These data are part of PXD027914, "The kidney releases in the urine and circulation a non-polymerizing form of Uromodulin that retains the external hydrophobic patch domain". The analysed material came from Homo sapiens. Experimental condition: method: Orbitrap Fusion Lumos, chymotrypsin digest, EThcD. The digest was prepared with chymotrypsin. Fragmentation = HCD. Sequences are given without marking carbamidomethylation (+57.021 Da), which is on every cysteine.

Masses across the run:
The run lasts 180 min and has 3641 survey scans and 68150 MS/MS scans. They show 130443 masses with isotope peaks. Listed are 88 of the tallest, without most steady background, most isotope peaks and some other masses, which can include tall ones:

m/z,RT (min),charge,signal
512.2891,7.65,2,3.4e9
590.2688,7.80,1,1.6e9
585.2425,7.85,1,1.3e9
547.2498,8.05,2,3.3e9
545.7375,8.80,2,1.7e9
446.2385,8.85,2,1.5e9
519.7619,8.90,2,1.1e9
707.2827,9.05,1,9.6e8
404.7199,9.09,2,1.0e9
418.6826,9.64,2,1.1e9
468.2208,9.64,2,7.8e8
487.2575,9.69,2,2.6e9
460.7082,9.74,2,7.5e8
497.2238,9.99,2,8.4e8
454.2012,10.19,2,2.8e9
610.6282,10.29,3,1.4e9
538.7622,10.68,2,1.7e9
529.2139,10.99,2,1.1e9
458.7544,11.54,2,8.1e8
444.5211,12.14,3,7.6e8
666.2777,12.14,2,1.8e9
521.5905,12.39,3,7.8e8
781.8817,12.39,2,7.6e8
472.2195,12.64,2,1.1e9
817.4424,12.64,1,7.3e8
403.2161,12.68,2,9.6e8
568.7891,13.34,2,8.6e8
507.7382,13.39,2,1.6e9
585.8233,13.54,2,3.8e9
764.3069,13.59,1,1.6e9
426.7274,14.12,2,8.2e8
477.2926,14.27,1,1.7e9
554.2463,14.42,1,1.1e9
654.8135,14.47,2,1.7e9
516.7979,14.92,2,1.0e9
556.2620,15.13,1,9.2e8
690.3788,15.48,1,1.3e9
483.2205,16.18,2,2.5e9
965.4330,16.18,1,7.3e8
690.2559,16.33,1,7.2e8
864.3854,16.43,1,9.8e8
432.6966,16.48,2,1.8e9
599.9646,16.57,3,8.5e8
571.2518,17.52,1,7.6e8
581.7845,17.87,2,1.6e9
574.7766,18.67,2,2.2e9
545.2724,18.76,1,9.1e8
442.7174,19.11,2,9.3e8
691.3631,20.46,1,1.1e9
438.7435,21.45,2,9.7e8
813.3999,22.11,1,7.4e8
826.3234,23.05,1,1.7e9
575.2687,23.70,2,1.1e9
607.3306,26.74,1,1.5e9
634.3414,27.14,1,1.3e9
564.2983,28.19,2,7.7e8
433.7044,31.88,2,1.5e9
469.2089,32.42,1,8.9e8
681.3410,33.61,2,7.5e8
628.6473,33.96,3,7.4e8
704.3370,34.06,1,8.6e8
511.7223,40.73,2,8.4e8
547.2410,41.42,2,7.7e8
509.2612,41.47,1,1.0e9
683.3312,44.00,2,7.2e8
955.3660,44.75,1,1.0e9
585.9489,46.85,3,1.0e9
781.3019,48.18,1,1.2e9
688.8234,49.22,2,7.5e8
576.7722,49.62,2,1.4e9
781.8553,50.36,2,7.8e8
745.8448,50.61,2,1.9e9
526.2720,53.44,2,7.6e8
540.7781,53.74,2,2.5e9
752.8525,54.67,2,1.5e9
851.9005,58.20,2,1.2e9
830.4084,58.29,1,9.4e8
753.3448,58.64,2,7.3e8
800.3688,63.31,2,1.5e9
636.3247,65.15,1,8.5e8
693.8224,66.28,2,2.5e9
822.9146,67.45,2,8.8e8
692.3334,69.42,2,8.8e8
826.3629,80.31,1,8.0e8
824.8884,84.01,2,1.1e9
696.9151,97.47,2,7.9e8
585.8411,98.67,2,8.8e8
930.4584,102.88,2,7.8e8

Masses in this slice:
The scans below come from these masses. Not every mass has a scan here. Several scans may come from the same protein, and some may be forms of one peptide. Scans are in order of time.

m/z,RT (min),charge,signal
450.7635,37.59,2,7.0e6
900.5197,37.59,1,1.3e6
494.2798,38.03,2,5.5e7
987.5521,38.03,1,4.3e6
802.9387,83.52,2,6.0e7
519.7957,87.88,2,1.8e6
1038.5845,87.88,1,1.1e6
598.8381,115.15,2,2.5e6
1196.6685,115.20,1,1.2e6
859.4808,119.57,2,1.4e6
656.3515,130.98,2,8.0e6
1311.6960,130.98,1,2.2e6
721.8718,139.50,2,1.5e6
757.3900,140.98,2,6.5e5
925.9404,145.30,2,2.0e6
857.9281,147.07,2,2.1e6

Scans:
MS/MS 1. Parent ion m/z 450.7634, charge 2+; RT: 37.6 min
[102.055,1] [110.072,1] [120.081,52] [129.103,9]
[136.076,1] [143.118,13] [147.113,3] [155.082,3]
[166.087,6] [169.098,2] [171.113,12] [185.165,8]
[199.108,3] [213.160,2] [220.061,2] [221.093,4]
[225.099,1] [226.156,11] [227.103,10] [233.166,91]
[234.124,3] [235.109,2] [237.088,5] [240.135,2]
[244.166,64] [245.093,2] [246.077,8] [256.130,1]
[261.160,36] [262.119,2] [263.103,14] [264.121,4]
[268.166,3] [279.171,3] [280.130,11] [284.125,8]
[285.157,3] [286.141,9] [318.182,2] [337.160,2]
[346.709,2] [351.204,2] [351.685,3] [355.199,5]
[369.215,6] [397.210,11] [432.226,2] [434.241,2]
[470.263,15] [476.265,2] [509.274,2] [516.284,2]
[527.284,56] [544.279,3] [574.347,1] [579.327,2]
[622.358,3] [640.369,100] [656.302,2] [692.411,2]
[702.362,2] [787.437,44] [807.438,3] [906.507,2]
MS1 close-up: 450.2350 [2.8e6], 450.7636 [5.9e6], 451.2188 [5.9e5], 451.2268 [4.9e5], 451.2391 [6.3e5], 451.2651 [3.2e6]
Ranking:
1. IFLGPEPK	secure, 99%
Source protein: Lysosomal alpha-glucosidase (GAA, P10253)
Identified fragments: immonium E 102.055; immonium F 120.081; y1-H2O+ 129.103; internal LG-CO 143.118; y1+ 147.113; internal GP 155.082; internal LG 171.113; internal PE-CO 199.108; y2-H2O+ 226.156; internal PE 227.103; a2+ 233.166; y2+ 244.166; b2+ 261.160; internal LGP 268.166; internal GPE 284.125; internal FLG 318.182; y3-H2O+ 355.199; internal LGPE 397.210; y4+ 470.263; y5-H2O+ 509.274; y5+ 527.284; y6-H2O+ 622.358; y6+ 640.369; y7+ 787.437

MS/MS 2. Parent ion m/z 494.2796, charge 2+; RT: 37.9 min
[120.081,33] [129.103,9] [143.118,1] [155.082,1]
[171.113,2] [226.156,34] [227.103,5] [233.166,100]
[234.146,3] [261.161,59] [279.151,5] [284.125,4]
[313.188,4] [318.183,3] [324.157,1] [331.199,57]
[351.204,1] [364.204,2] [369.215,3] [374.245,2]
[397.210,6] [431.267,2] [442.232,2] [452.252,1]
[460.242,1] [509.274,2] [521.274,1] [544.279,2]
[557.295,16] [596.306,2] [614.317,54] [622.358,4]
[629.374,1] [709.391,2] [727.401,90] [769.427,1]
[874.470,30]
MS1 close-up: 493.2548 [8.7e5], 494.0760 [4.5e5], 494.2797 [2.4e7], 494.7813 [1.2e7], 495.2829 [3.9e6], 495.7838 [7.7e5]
Compared with scan 1, this peptide measures about 87.03 Da heavier. Shared peaks include that scan's b2+. Shifted by that mass: scan 1's y1+ to 234.146 (y2+ here), y2+ to 331.199 (y3+ here), y4+ to 557.295 (y5+ here), y5+ to 614.317 (y6+ here), y6+ to 727.401 (y7+ here).
Ranking:
1. IFLGPEPKS	secure, 99%
Source protein: Lysosomal alpha-glucosidase (GAA, P10253)
Identified fragments: immonium F 120.081; internal LG-CO 143.118; internal GP 155.082; internal LG 171.113; internal PK 226.156; internal PE 227.103; a2+ 233.166; y2+ 234.146; b2+ 261.161; y5++ 279.151; internal GPE 284.125; y3-H2O+ 313.188; internal FLG 318.183; internal PEP 324.157; y3+ 331.199; y7++ 364.204; b3+ 374.245; internal LGPE 397.210; b4+ 431.267; y4-H2O+ 442.232; internal PEPK 452.252; y4+ 460.242; y5+ 557.295; y6-H2O+ 596.306; y6+ 614.317; y7-H2O+ 709.391; y7+ 727.401; y8+ 874.470

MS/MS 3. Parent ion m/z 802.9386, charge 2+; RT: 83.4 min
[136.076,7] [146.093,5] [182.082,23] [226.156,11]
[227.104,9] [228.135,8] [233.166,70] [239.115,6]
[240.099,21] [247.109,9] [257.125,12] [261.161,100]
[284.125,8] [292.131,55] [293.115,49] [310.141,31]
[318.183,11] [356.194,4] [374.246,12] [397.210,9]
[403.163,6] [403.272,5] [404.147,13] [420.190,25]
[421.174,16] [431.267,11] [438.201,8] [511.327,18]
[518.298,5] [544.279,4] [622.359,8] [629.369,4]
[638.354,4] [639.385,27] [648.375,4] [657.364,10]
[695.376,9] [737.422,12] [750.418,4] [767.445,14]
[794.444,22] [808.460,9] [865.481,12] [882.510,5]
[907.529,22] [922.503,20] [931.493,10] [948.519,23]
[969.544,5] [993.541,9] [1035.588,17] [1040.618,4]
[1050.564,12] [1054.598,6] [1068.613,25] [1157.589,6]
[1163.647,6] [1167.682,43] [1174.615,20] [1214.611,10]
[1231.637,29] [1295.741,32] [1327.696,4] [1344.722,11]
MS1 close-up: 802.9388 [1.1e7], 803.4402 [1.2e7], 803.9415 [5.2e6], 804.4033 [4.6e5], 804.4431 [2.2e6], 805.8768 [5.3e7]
Compared with scan 2, the neutral mass is about 617.32 Da heavier. Recurring here: scan 2's b2+, b3+ and b4+. Moved by the same mass: scan 2's y3+ to 948.519 (y8+ here), y5+ to 1174.615 (y10+ here), y6+ to 1231.637 (y11+ here), y7+ to 1344.722 (y12+ here).
Ranking:
1. IFLGPEPKSVVQQY	secure, 99%
Source protein: Lysosomal alpha-glucosidase (GAA, P10253)
Identified fragments: immonium Y 136.076; y1+ 182.082; internal PK 226.156; internal PE 227.104; internal VQ 228.135; a2+ 233.166; internal QQ 257.125; b2+ 261.161; internal GPE 284.125; y2-H2O+ 292.131; y2-NH3+ 293.115; y2+ 310.141; internal FLG 318.183; internal VQQ 356.194; b3+ 374.246; internal LGPE 397.210; a4+ 403.272; y3-H2O+ 420.190; y3-NH3+ 421.174; b4+ 431.267; y3+ 438.201; internal PKSVV 511.327; a6+ 629.369; internal PEPKSV 638.354; internal PKSVVQ 639.385; b12++ 648.375; b6+ 657.364; b8-NH3+ 865.481; b8+ 882.510; y8-NH3+ 931.493; y8+ 948.519; b9+ 969.544; a10+ 1040.618; b10+ 1068.613; y10-NH3+ 1157.589; b11+ 1167.682; y10+ 1174.615; y11-NH3+ 1214.611; y11+ 1231.637; b12+ 1295.741; y12-NH3+ 1327.696; y12+ 1344.722

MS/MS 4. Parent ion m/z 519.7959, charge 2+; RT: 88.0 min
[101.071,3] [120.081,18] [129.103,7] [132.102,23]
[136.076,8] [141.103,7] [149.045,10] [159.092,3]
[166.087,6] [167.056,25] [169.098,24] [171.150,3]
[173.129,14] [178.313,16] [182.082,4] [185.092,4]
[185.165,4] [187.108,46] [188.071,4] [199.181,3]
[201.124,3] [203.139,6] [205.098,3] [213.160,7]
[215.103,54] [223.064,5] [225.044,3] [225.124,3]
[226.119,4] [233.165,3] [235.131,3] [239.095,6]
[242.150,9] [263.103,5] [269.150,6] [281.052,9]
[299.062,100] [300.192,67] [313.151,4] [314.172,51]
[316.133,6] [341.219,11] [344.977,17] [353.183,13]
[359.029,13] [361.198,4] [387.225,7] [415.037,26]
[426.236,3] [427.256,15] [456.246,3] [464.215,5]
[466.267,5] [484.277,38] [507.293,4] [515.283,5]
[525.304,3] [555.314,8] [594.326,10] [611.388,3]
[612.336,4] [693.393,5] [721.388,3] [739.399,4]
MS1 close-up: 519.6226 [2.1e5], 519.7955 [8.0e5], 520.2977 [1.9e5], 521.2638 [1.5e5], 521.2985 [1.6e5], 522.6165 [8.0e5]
Ranking:
1. DVVLQPSPAL	secure, 99%
Source protein: Lysosomal alpha-glucosidase (GAA, P10253)
Identified fragments: immonium Q 101.071; y1+ 132.102; internal PA-CO 141.103; internal PA 169.098; internal PS 185.092; internal VL-CO 185.165; a2+ 187.108; y2+ 203.139; internal VL 213.160; b2+ 215.103; internal QP 226.119; internal LQ 242.150; y3+ 300.192; internal QPS 313.151; b3+ 314.172; internal VLQ 341.219; internal PSPA 353.183; y4+ 387.225; internal LQPS 426.236; b4+ 427.256; y5-H2O+ 466.267; y5+ 484.277; b5+ 555.314; y6-H2O+ 594.326; y6+ 612.336; b7-H2O+ 721.388; b7+ 739.399

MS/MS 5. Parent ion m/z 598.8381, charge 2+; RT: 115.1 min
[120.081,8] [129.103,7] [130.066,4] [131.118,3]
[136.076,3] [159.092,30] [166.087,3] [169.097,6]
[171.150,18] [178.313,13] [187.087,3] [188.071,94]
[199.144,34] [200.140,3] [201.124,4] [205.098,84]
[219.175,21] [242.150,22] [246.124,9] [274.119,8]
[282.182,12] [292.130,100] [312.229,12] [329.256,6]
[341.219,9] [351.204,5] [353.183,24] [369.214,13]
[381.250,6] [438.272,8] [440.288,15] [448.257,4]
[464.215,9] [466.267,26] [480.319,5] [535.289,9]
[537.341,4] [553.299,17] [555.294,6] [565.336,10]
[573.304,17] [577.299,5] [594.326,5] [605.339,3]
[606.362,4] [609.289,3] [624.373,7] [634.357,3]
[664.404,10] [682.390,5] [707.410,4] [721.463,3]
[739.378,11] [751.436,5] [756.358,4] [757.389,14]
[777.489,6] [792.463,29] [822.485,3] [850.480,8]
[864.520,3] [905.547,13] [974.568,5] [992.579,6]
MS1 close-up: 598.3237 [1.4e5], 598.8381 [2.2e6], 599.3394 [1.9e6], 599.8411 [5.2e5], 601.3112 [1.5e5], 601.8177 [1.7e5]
Ranking:
1. VVLQPSPALSW	secure, 99%
Source protein: Lysosomal alpha-glucosidase (GAA, P10253)
Identified fragments: immonium W 159.092; internal PA 169.097; a2+ 171.150; y1-H2O+ 187.087; b2+ 199.144; internal LS 201.124; y1+ 205.098; internal LQ 242.150; y2-H2O+ 274.119; internal PAL 282.182; y2+ 292.130; b3+ 312.229; internal VLQ 341.219; internal PSPA 353.183; internal SPAL 369.214; internal VLQP 438.272; b4+ 440.288; internal PSPAL 466.267; b5+ 537.341; internal PSPALS 553.299; y5-H2O+ 555.294; y5+ 573.304; b6-H2O+ 606.362; b6+ 624.373; y7-H2O+ 739.378; y7+ 757.389; b8+ 792.463; b9+ 905.547; b10-H2O+ 974.568; b10+ 992.579

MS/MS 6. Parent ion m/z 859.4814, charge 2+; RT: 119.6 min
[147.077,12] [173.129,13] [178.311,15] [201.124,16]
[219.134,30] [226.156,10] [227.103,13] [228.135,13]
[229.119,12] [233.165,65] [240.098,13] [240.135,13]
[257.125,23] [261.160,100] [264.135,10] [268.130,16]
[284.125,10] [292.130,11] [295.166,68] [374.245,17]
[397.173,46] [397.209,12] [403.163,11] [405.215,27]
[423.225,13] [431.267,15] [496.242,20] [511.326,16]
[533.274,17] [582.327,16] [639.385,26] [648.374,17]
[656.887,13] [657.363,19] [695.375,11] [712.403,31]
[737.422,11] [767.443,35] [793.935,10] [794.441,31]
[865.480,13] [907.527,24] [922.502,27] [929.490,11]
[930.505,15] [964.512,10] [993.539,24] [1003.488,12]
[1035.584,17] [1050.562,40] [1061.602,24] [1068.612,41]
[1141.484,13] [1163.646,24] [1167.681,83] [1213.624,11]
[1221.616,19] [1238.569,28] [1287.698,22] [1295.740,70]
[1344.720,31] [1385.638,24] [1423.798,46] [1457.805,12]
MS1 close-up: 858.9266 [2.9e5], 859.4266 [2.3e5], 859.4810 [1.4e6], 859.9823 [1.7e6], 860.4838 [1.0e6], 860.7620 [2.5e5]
Against scan 3, this peptide measures about 113.09 Da heavier. Recurring here: scan 3's b2+, b3+, b4+, b6+, b10+, b11+, b12+ and b12++. Moved by the same mass: scan 3's y1+ to 295.166 (y2+ here), y2+ to 423.225 (y3+ here), y8+ to 1061.602 (y9+ here), y10+ to 1287.698 (y11+ here), y11+ to 1344.720 (y12+ here).
Ranking:
1. IFLGPEPKSVVQQYL	secure, 99%
Source protein: Lysosomal alpha-glucosidase (GAA, P10253)
Identified fragments: internal PK 226.156; internal PE 227.103; internal VQ 228.135; a2+ 233.165; internal QQ 257.125; b2+ 261.160; internal QY-CO 264.135; internal GPE 284.125; internal QY 292.130; y2+ 295.166; b3+ 374.245; internal LGPE 397.209; y3-H2O+ 405.215; y3+ 423.225; b4+ 431.267; internal PKSVV 511.326; y4-H2O+ 533.274; internal PKSVVQ 639.385; b12++ 648.374; b6+ 657.363; b13++ 712.403; b14++ 793.935; b8-NH3+ 865.480; y9+ 1061.602; b10+ 1068.612; b11+ 1167.681; y11+ 1287.698; b12+ 1295.740; y12+ 1344.720; b13+ 1423.798; y13+ 1457.805

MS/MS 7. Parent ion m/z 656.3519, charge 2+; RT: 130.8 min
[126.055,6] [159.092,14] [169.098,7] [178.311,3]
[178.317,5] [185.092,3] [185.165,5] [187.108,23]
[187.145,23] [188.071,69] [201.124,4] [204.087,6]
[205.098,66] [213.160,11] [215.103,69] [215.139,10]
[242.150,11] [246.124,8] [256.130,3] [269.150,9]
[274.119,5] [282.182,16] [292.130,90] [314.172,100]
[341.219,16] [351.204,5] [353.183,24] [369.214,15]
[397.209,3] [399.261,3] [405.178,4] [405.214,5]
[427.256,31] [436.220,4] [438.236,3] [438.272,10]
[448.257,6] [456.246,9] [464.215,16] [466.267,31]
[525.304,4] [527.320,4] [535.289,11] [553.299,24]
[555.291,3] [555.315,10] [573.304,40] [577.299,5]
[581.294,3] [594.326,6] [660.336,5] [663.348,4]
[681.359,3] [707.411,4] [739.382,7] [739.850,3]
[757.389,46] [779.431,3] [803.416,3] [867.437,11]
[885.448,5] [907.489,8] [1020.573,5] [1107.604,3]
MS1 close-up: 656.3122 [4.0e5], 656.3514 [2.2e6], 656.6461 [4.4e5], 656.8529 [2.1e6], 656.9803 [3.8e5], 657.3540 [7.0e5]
Compared with scan 5, this peptide measures about 115.03 Da heavier. Recurring here: scan 5's y1+, y2+, y5+ and y7+. Moved by the same mass: scan 5's b2+ to 314.172 (b3+ here), b3+ to 427.256 (b4+ here), b4+ to 555.315 (b5+ here), b8+ to 907.489 (b9+ here), b9+ to 1020.573 (b10+ here).
Ranking:
1. DVVLQPSPALSW	secure, 99%
Source protein: Lysosomal alpha-glucosidase (GAA, P10253)
Identified fragments: immonium W 159.092; internal PA 169.098; internal PS 185.092; internal VL-CO 185.165; a2+ 187.108; internal LS 201.124; y1+ 205.098; internal VL 213.160; b2+ 215.103; internal LQ 242.150; internal SPA 256.130; y2-H2O+ 274.119; internal PAL 282.182; y2+ 292.130; b3+ 314.172; internal VLQ 341.219; internal PSPA 353.183; internal SPAL 369.214; a4+ 399.261; y3+ 405.214; b4+ 427.256; internal VLQP 438.272; internal PSPAL 466.267; a5+ 527.320; internal PSPALS 553.299; y5-H2O+ 555.291; b5+ 555.315; y5+ 573.304; y6+ 660.336; y7-H2O+ 739.382; y7+ 757.389; y8-H2O+ 867.437; y8+ 885.448; b9+ 907.489; b10+ 1020.573; b11+ 1107.604

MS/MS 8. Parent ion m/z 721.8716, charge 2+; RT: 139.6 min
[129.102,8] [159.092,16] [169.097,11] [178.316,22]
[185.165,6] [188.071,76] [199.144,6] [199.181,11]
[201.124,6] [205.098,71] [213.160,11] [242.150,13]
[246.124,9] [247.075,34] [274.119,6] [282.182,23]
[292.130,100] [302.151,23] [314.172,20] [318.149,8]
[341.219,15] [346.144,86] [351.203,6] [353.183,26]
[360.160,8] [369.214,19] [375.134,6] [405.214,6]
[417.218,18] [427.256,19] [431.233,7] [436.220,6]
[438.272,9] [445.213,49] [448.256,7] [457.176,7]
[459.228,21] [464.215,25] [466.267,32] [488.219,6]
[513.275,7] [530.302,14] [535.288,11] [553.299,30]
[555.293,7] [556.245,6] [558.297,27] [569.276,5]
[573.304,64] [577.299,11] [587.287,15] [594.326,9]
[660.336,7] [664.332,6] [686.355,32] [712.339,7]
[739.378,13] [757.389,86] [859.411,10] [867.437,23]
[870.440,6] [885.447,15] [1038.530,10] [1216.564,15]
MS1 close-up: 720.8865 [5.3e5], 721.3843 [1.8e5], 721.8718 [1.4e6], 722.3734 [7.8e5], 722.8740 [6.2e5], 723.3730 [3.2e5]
Against scan 7, this peptide measures about 131.04 Da heavier. The peaks in common include that scan's y1+, y2+, y3+, y5+, y6+, y7+ and y8+. Shifted by that mass: that scan's b2+ to 346.144 (b3+ here), b3+ to 445.213 (b4+ here), b4+ to 558.297 (b5+ here), b5+ to 686.355 (b6+ here), b9+ to 1038.530 (b10+ here).
Ranking:
1. MDVVLQPSPALSW	secure, 99%
Source protein: Lysosomal alpha-glucosidase (GAA, P10253)
Identified fragments: immonium W 159.092; internal PA 169.097; internal VL-CO 185.165; internal VV 199.144; internal LS 201.124; y1+ 205.098; internal VL 213.160; internal LQ 242.150; b2+ 247.075; y2-H2O+ 274.119; internal PAL 282.182; y2+ 292.130; internal DVV 314.172; a3+ 318.149; internal VLQ 341.219; b3+ 346.144; internal PSPA 353.183; internal SPAL 369.214; y3+ 405.214; a4+ 417.218; internal DVVL 427.256; internal VLQP 438.272; b4+ 445.213; internal PSPAL 466.267; a5+ 530.302; internal PSPALS 553.299; y5-H2O+ 555.293; b5+ 558.297; y5+ 573.304; y6+ 660.336; b6+ 686.355; y7-H2O+ 739.378; y7+ 757.389; y8-H2O+ 867.437; b8+ 870.440; y8+ 885.447; b10+ 1038.530

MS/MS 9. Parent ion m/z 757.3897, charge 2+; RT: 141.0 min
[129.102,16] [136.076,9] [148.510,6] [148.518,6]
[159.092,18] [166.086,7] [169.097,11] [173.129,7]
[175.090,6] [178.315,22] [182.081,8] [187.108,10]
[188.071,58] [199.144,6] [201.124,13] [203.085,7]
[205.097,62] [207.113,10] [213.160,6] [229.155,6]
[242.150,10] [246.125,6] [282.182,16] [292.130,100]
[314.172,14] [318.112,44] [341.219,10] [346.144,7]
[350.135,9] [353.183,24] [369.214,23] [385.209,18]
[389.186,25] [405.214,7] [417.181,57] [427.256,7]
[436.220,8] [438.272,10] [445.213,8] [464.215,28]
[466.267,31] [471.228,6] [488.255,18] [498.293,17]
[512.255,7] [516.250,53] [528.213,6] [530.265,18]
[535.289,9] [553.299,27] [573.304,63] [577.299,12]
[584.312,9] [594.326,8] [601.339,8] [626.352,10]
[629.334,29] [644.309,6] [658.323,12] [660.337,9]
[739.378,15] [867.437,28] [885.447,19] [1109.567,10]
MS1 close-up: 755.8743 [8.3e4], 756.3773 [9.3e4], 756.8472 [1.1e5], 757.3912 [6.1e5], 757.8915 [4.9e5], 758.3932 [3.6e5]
Relative to scan 8, the neutral mass is about 71.04 Da heavier. Shared peaks include that scan's y1+, y2+, y3+, y5+, y6+ and y8+. Moved by the same mass: scan 8's b2+ to 318.112 (b3+ here), b3+ to 417.181 (b4+ here), b4+ to 516.250 (b5+ here), b5+ to 629.334 (b6+ here), b10+ to 1109.567 (b11+ here).
Ranking:
1. AMDVVLQPSPALSW	secure, 99%
Source protein: Lysosomal alpha-glucosidase (GAA, P10253)
Identified fragments: immonium W 159.092; internal PA 169.097; internal LS-CO 173.129; a2+ 175.090; internal VV 199.144; internal LS 201.124; b2+ 203.085; y1+ 205.097; internal VL 213.160; internal LQ 242.150; internal PAL 282.182; y2+ 292.130; internal DVV 314.172; b3+ 318.112; internal VLQ 341.219; internal MDV 346.144; internal PSPA 353.183; internal SPAL 369.214; a4+ 389.186; y3+ 405.214; b4+ 417.181; internal DVVL 427.256; internal VLQP 438.272; internal MDVV 445.213; internal PSPAL 466.267; a5+ 488.255; b5+ 516.250; internal PSPALS 553.299; y5+ 573.304; a6+ 601.339; b6+ 629.334; y6+ 660.337; b7-H2O+ 739.378; y8-H2O+ 867.437; y8+ 885.447; b11+ 1109.567

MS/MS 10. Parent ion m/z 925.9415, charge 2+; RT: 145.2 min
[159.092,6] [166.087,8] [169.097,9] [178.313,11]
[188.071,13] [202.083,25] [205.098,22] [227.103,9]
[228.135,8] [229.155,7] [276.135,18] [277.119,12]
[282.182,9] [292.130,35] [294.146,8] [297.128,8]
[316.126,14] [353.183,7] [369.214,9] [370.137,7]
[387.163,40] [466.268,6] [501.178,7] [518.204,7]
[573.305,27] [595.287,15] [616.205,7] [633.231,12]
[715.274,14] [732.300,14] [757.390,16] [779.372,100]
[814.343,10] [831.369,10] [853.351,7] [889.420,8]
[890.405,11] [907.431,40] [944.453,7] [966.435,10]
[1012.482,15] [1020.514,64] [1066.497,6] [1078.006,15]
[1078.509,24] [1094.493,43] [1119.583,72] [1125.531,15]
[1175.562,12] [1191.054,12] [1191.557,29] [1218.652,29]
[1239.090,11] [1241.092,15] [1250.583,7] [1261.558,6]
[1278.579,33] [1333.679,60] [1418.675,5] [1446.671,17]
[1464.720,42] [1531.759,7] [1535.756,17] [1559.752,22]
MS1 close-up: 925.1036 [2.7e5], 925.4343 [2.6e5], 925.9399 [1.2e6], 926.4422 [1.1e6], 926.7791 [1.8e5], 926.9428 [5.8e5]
Ranking: unknown

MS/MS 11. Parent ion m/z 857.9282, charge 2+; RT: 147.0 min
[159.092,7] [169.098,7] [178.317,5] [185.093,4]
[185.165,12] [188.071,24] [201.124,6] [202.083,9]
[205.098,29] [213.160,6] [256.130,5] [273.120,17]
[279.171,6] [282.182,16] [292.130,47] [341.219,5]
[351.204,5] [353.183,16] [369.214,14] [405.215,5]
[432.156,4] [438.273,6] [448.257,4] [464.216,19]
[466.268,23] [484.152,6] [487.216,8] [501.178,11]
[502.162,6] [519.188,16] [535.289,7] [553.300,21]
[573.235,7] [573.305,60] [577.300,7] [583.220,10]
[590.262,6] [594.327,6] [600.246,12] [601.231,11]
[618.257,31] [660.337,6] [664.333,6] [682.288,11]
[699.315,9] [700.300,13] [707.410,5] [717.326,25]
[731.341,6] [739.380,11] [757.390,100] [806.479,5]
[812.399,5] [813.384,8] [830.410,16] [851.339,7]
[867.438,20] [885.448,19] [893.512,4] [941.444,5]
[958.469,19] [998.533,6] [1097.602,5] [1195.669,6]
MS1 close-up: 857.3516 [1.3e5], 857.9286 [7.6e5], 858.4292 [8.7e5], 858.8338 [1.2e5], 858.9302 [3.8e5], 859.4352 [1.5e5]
Compared with scan 9, this peptide measures about 201.08 Da heavier. Shared peaks include that scan's y1+, y2+, y3+, y5+, y6+ and y8+. Moved by the same mass: that scan's b3+ to 519.188 (b5+ here), b4+ to 618.257 (b6+ here), b5+ to 717.326 (b7+ here), b6+ to 830.410 (b8+ here).
Ranking:
1. SNAMDVVLQPSPALSW	secure, 99%
Source protein: Lysosomal alpha-glucosidase (GAA, P10253)
Identified fragments: immonium W 159.092; internal PA 169.098; internal PS 185.093; internal VL-CO 185.165; internal LS 201.124; b2+ 202.083; y1+ 205.098; internal VL 213.160; internal SPA 256.130; b3+ 273.120; internal PAL 282.182; y2+ 292.130; internal VLQ 341.219; internal PSPA 353.183; internal SPAL 369.214; y3+ 405.215; internal NAMD 432.156; internal VLQP 438.273; internal PSPAL 466.268; b5-H2O+ 501.178; b5-NH3+ 502.162; b5+ 519.188; internal PSPALS 553.300; y5+ 573.305; a6+ 590.262; b6-H2O+ 600.246; b6-NH3+ 601.231; b6+ 618.257; y6+ 660.337; b7-H2O+ 699.315; b7-NH3+ 700.300; b7+ 717.326; y7-H2O+ 739.380; y7+ 757.390; b8-H2O+ 812.399; b8-NH3+ 813.384; b8+ 830.410; y8-H2O+ 867.438; y8+ 885.448; b9-NH3+ 941.444; b9+ 958.469; y9+ 998.533; y10+ 1097.602

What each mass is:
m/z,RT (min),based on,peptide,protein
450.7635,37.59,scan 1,IFLGPEPK,GAA
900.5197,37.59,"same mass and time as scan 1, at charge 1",IFLGPEPK,GAA
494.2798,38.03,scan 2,IFLGPEPKS,GAA
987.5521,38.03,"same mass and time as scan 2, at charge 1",IFLGPEPKS,GAA
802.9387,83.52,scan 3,IFLGPEPKSVVQQY,GAA
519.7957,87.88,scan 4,DVVLQPSPAL,GAA
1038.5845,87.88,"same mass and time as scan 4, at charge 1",DVVLQPSPAL,GAA
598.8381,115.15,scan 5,VVLQPSPALSW,GAA
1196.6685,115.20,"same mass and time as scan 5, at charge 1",VVLQPSPALSW,GAA
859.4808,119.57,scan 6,IFLGPEPKSVVQQYL,GAA
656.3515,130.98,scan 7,DVVLQPSPALSW,GAA
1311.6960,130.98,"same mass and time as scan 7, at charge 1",DVVLQPSPALSW,GAA
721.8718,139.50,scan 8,MDVVLQPSPALSW,GAA
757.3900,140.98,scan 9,AMDVVLQPSPALSW,GAA
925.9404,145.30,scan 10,unknown,-
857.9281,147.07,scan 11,SNAMDVVLQPSPALSW,GAA

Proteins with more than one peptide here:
- Scans 1, 2, 3, 4, 5, 6, 7, 8, 9 and 11: 10 peptides of Lysosomal alpha-glucosidase (GAA, P10253). These scans cover residues 315-330 and 341-355 of its 952 residues.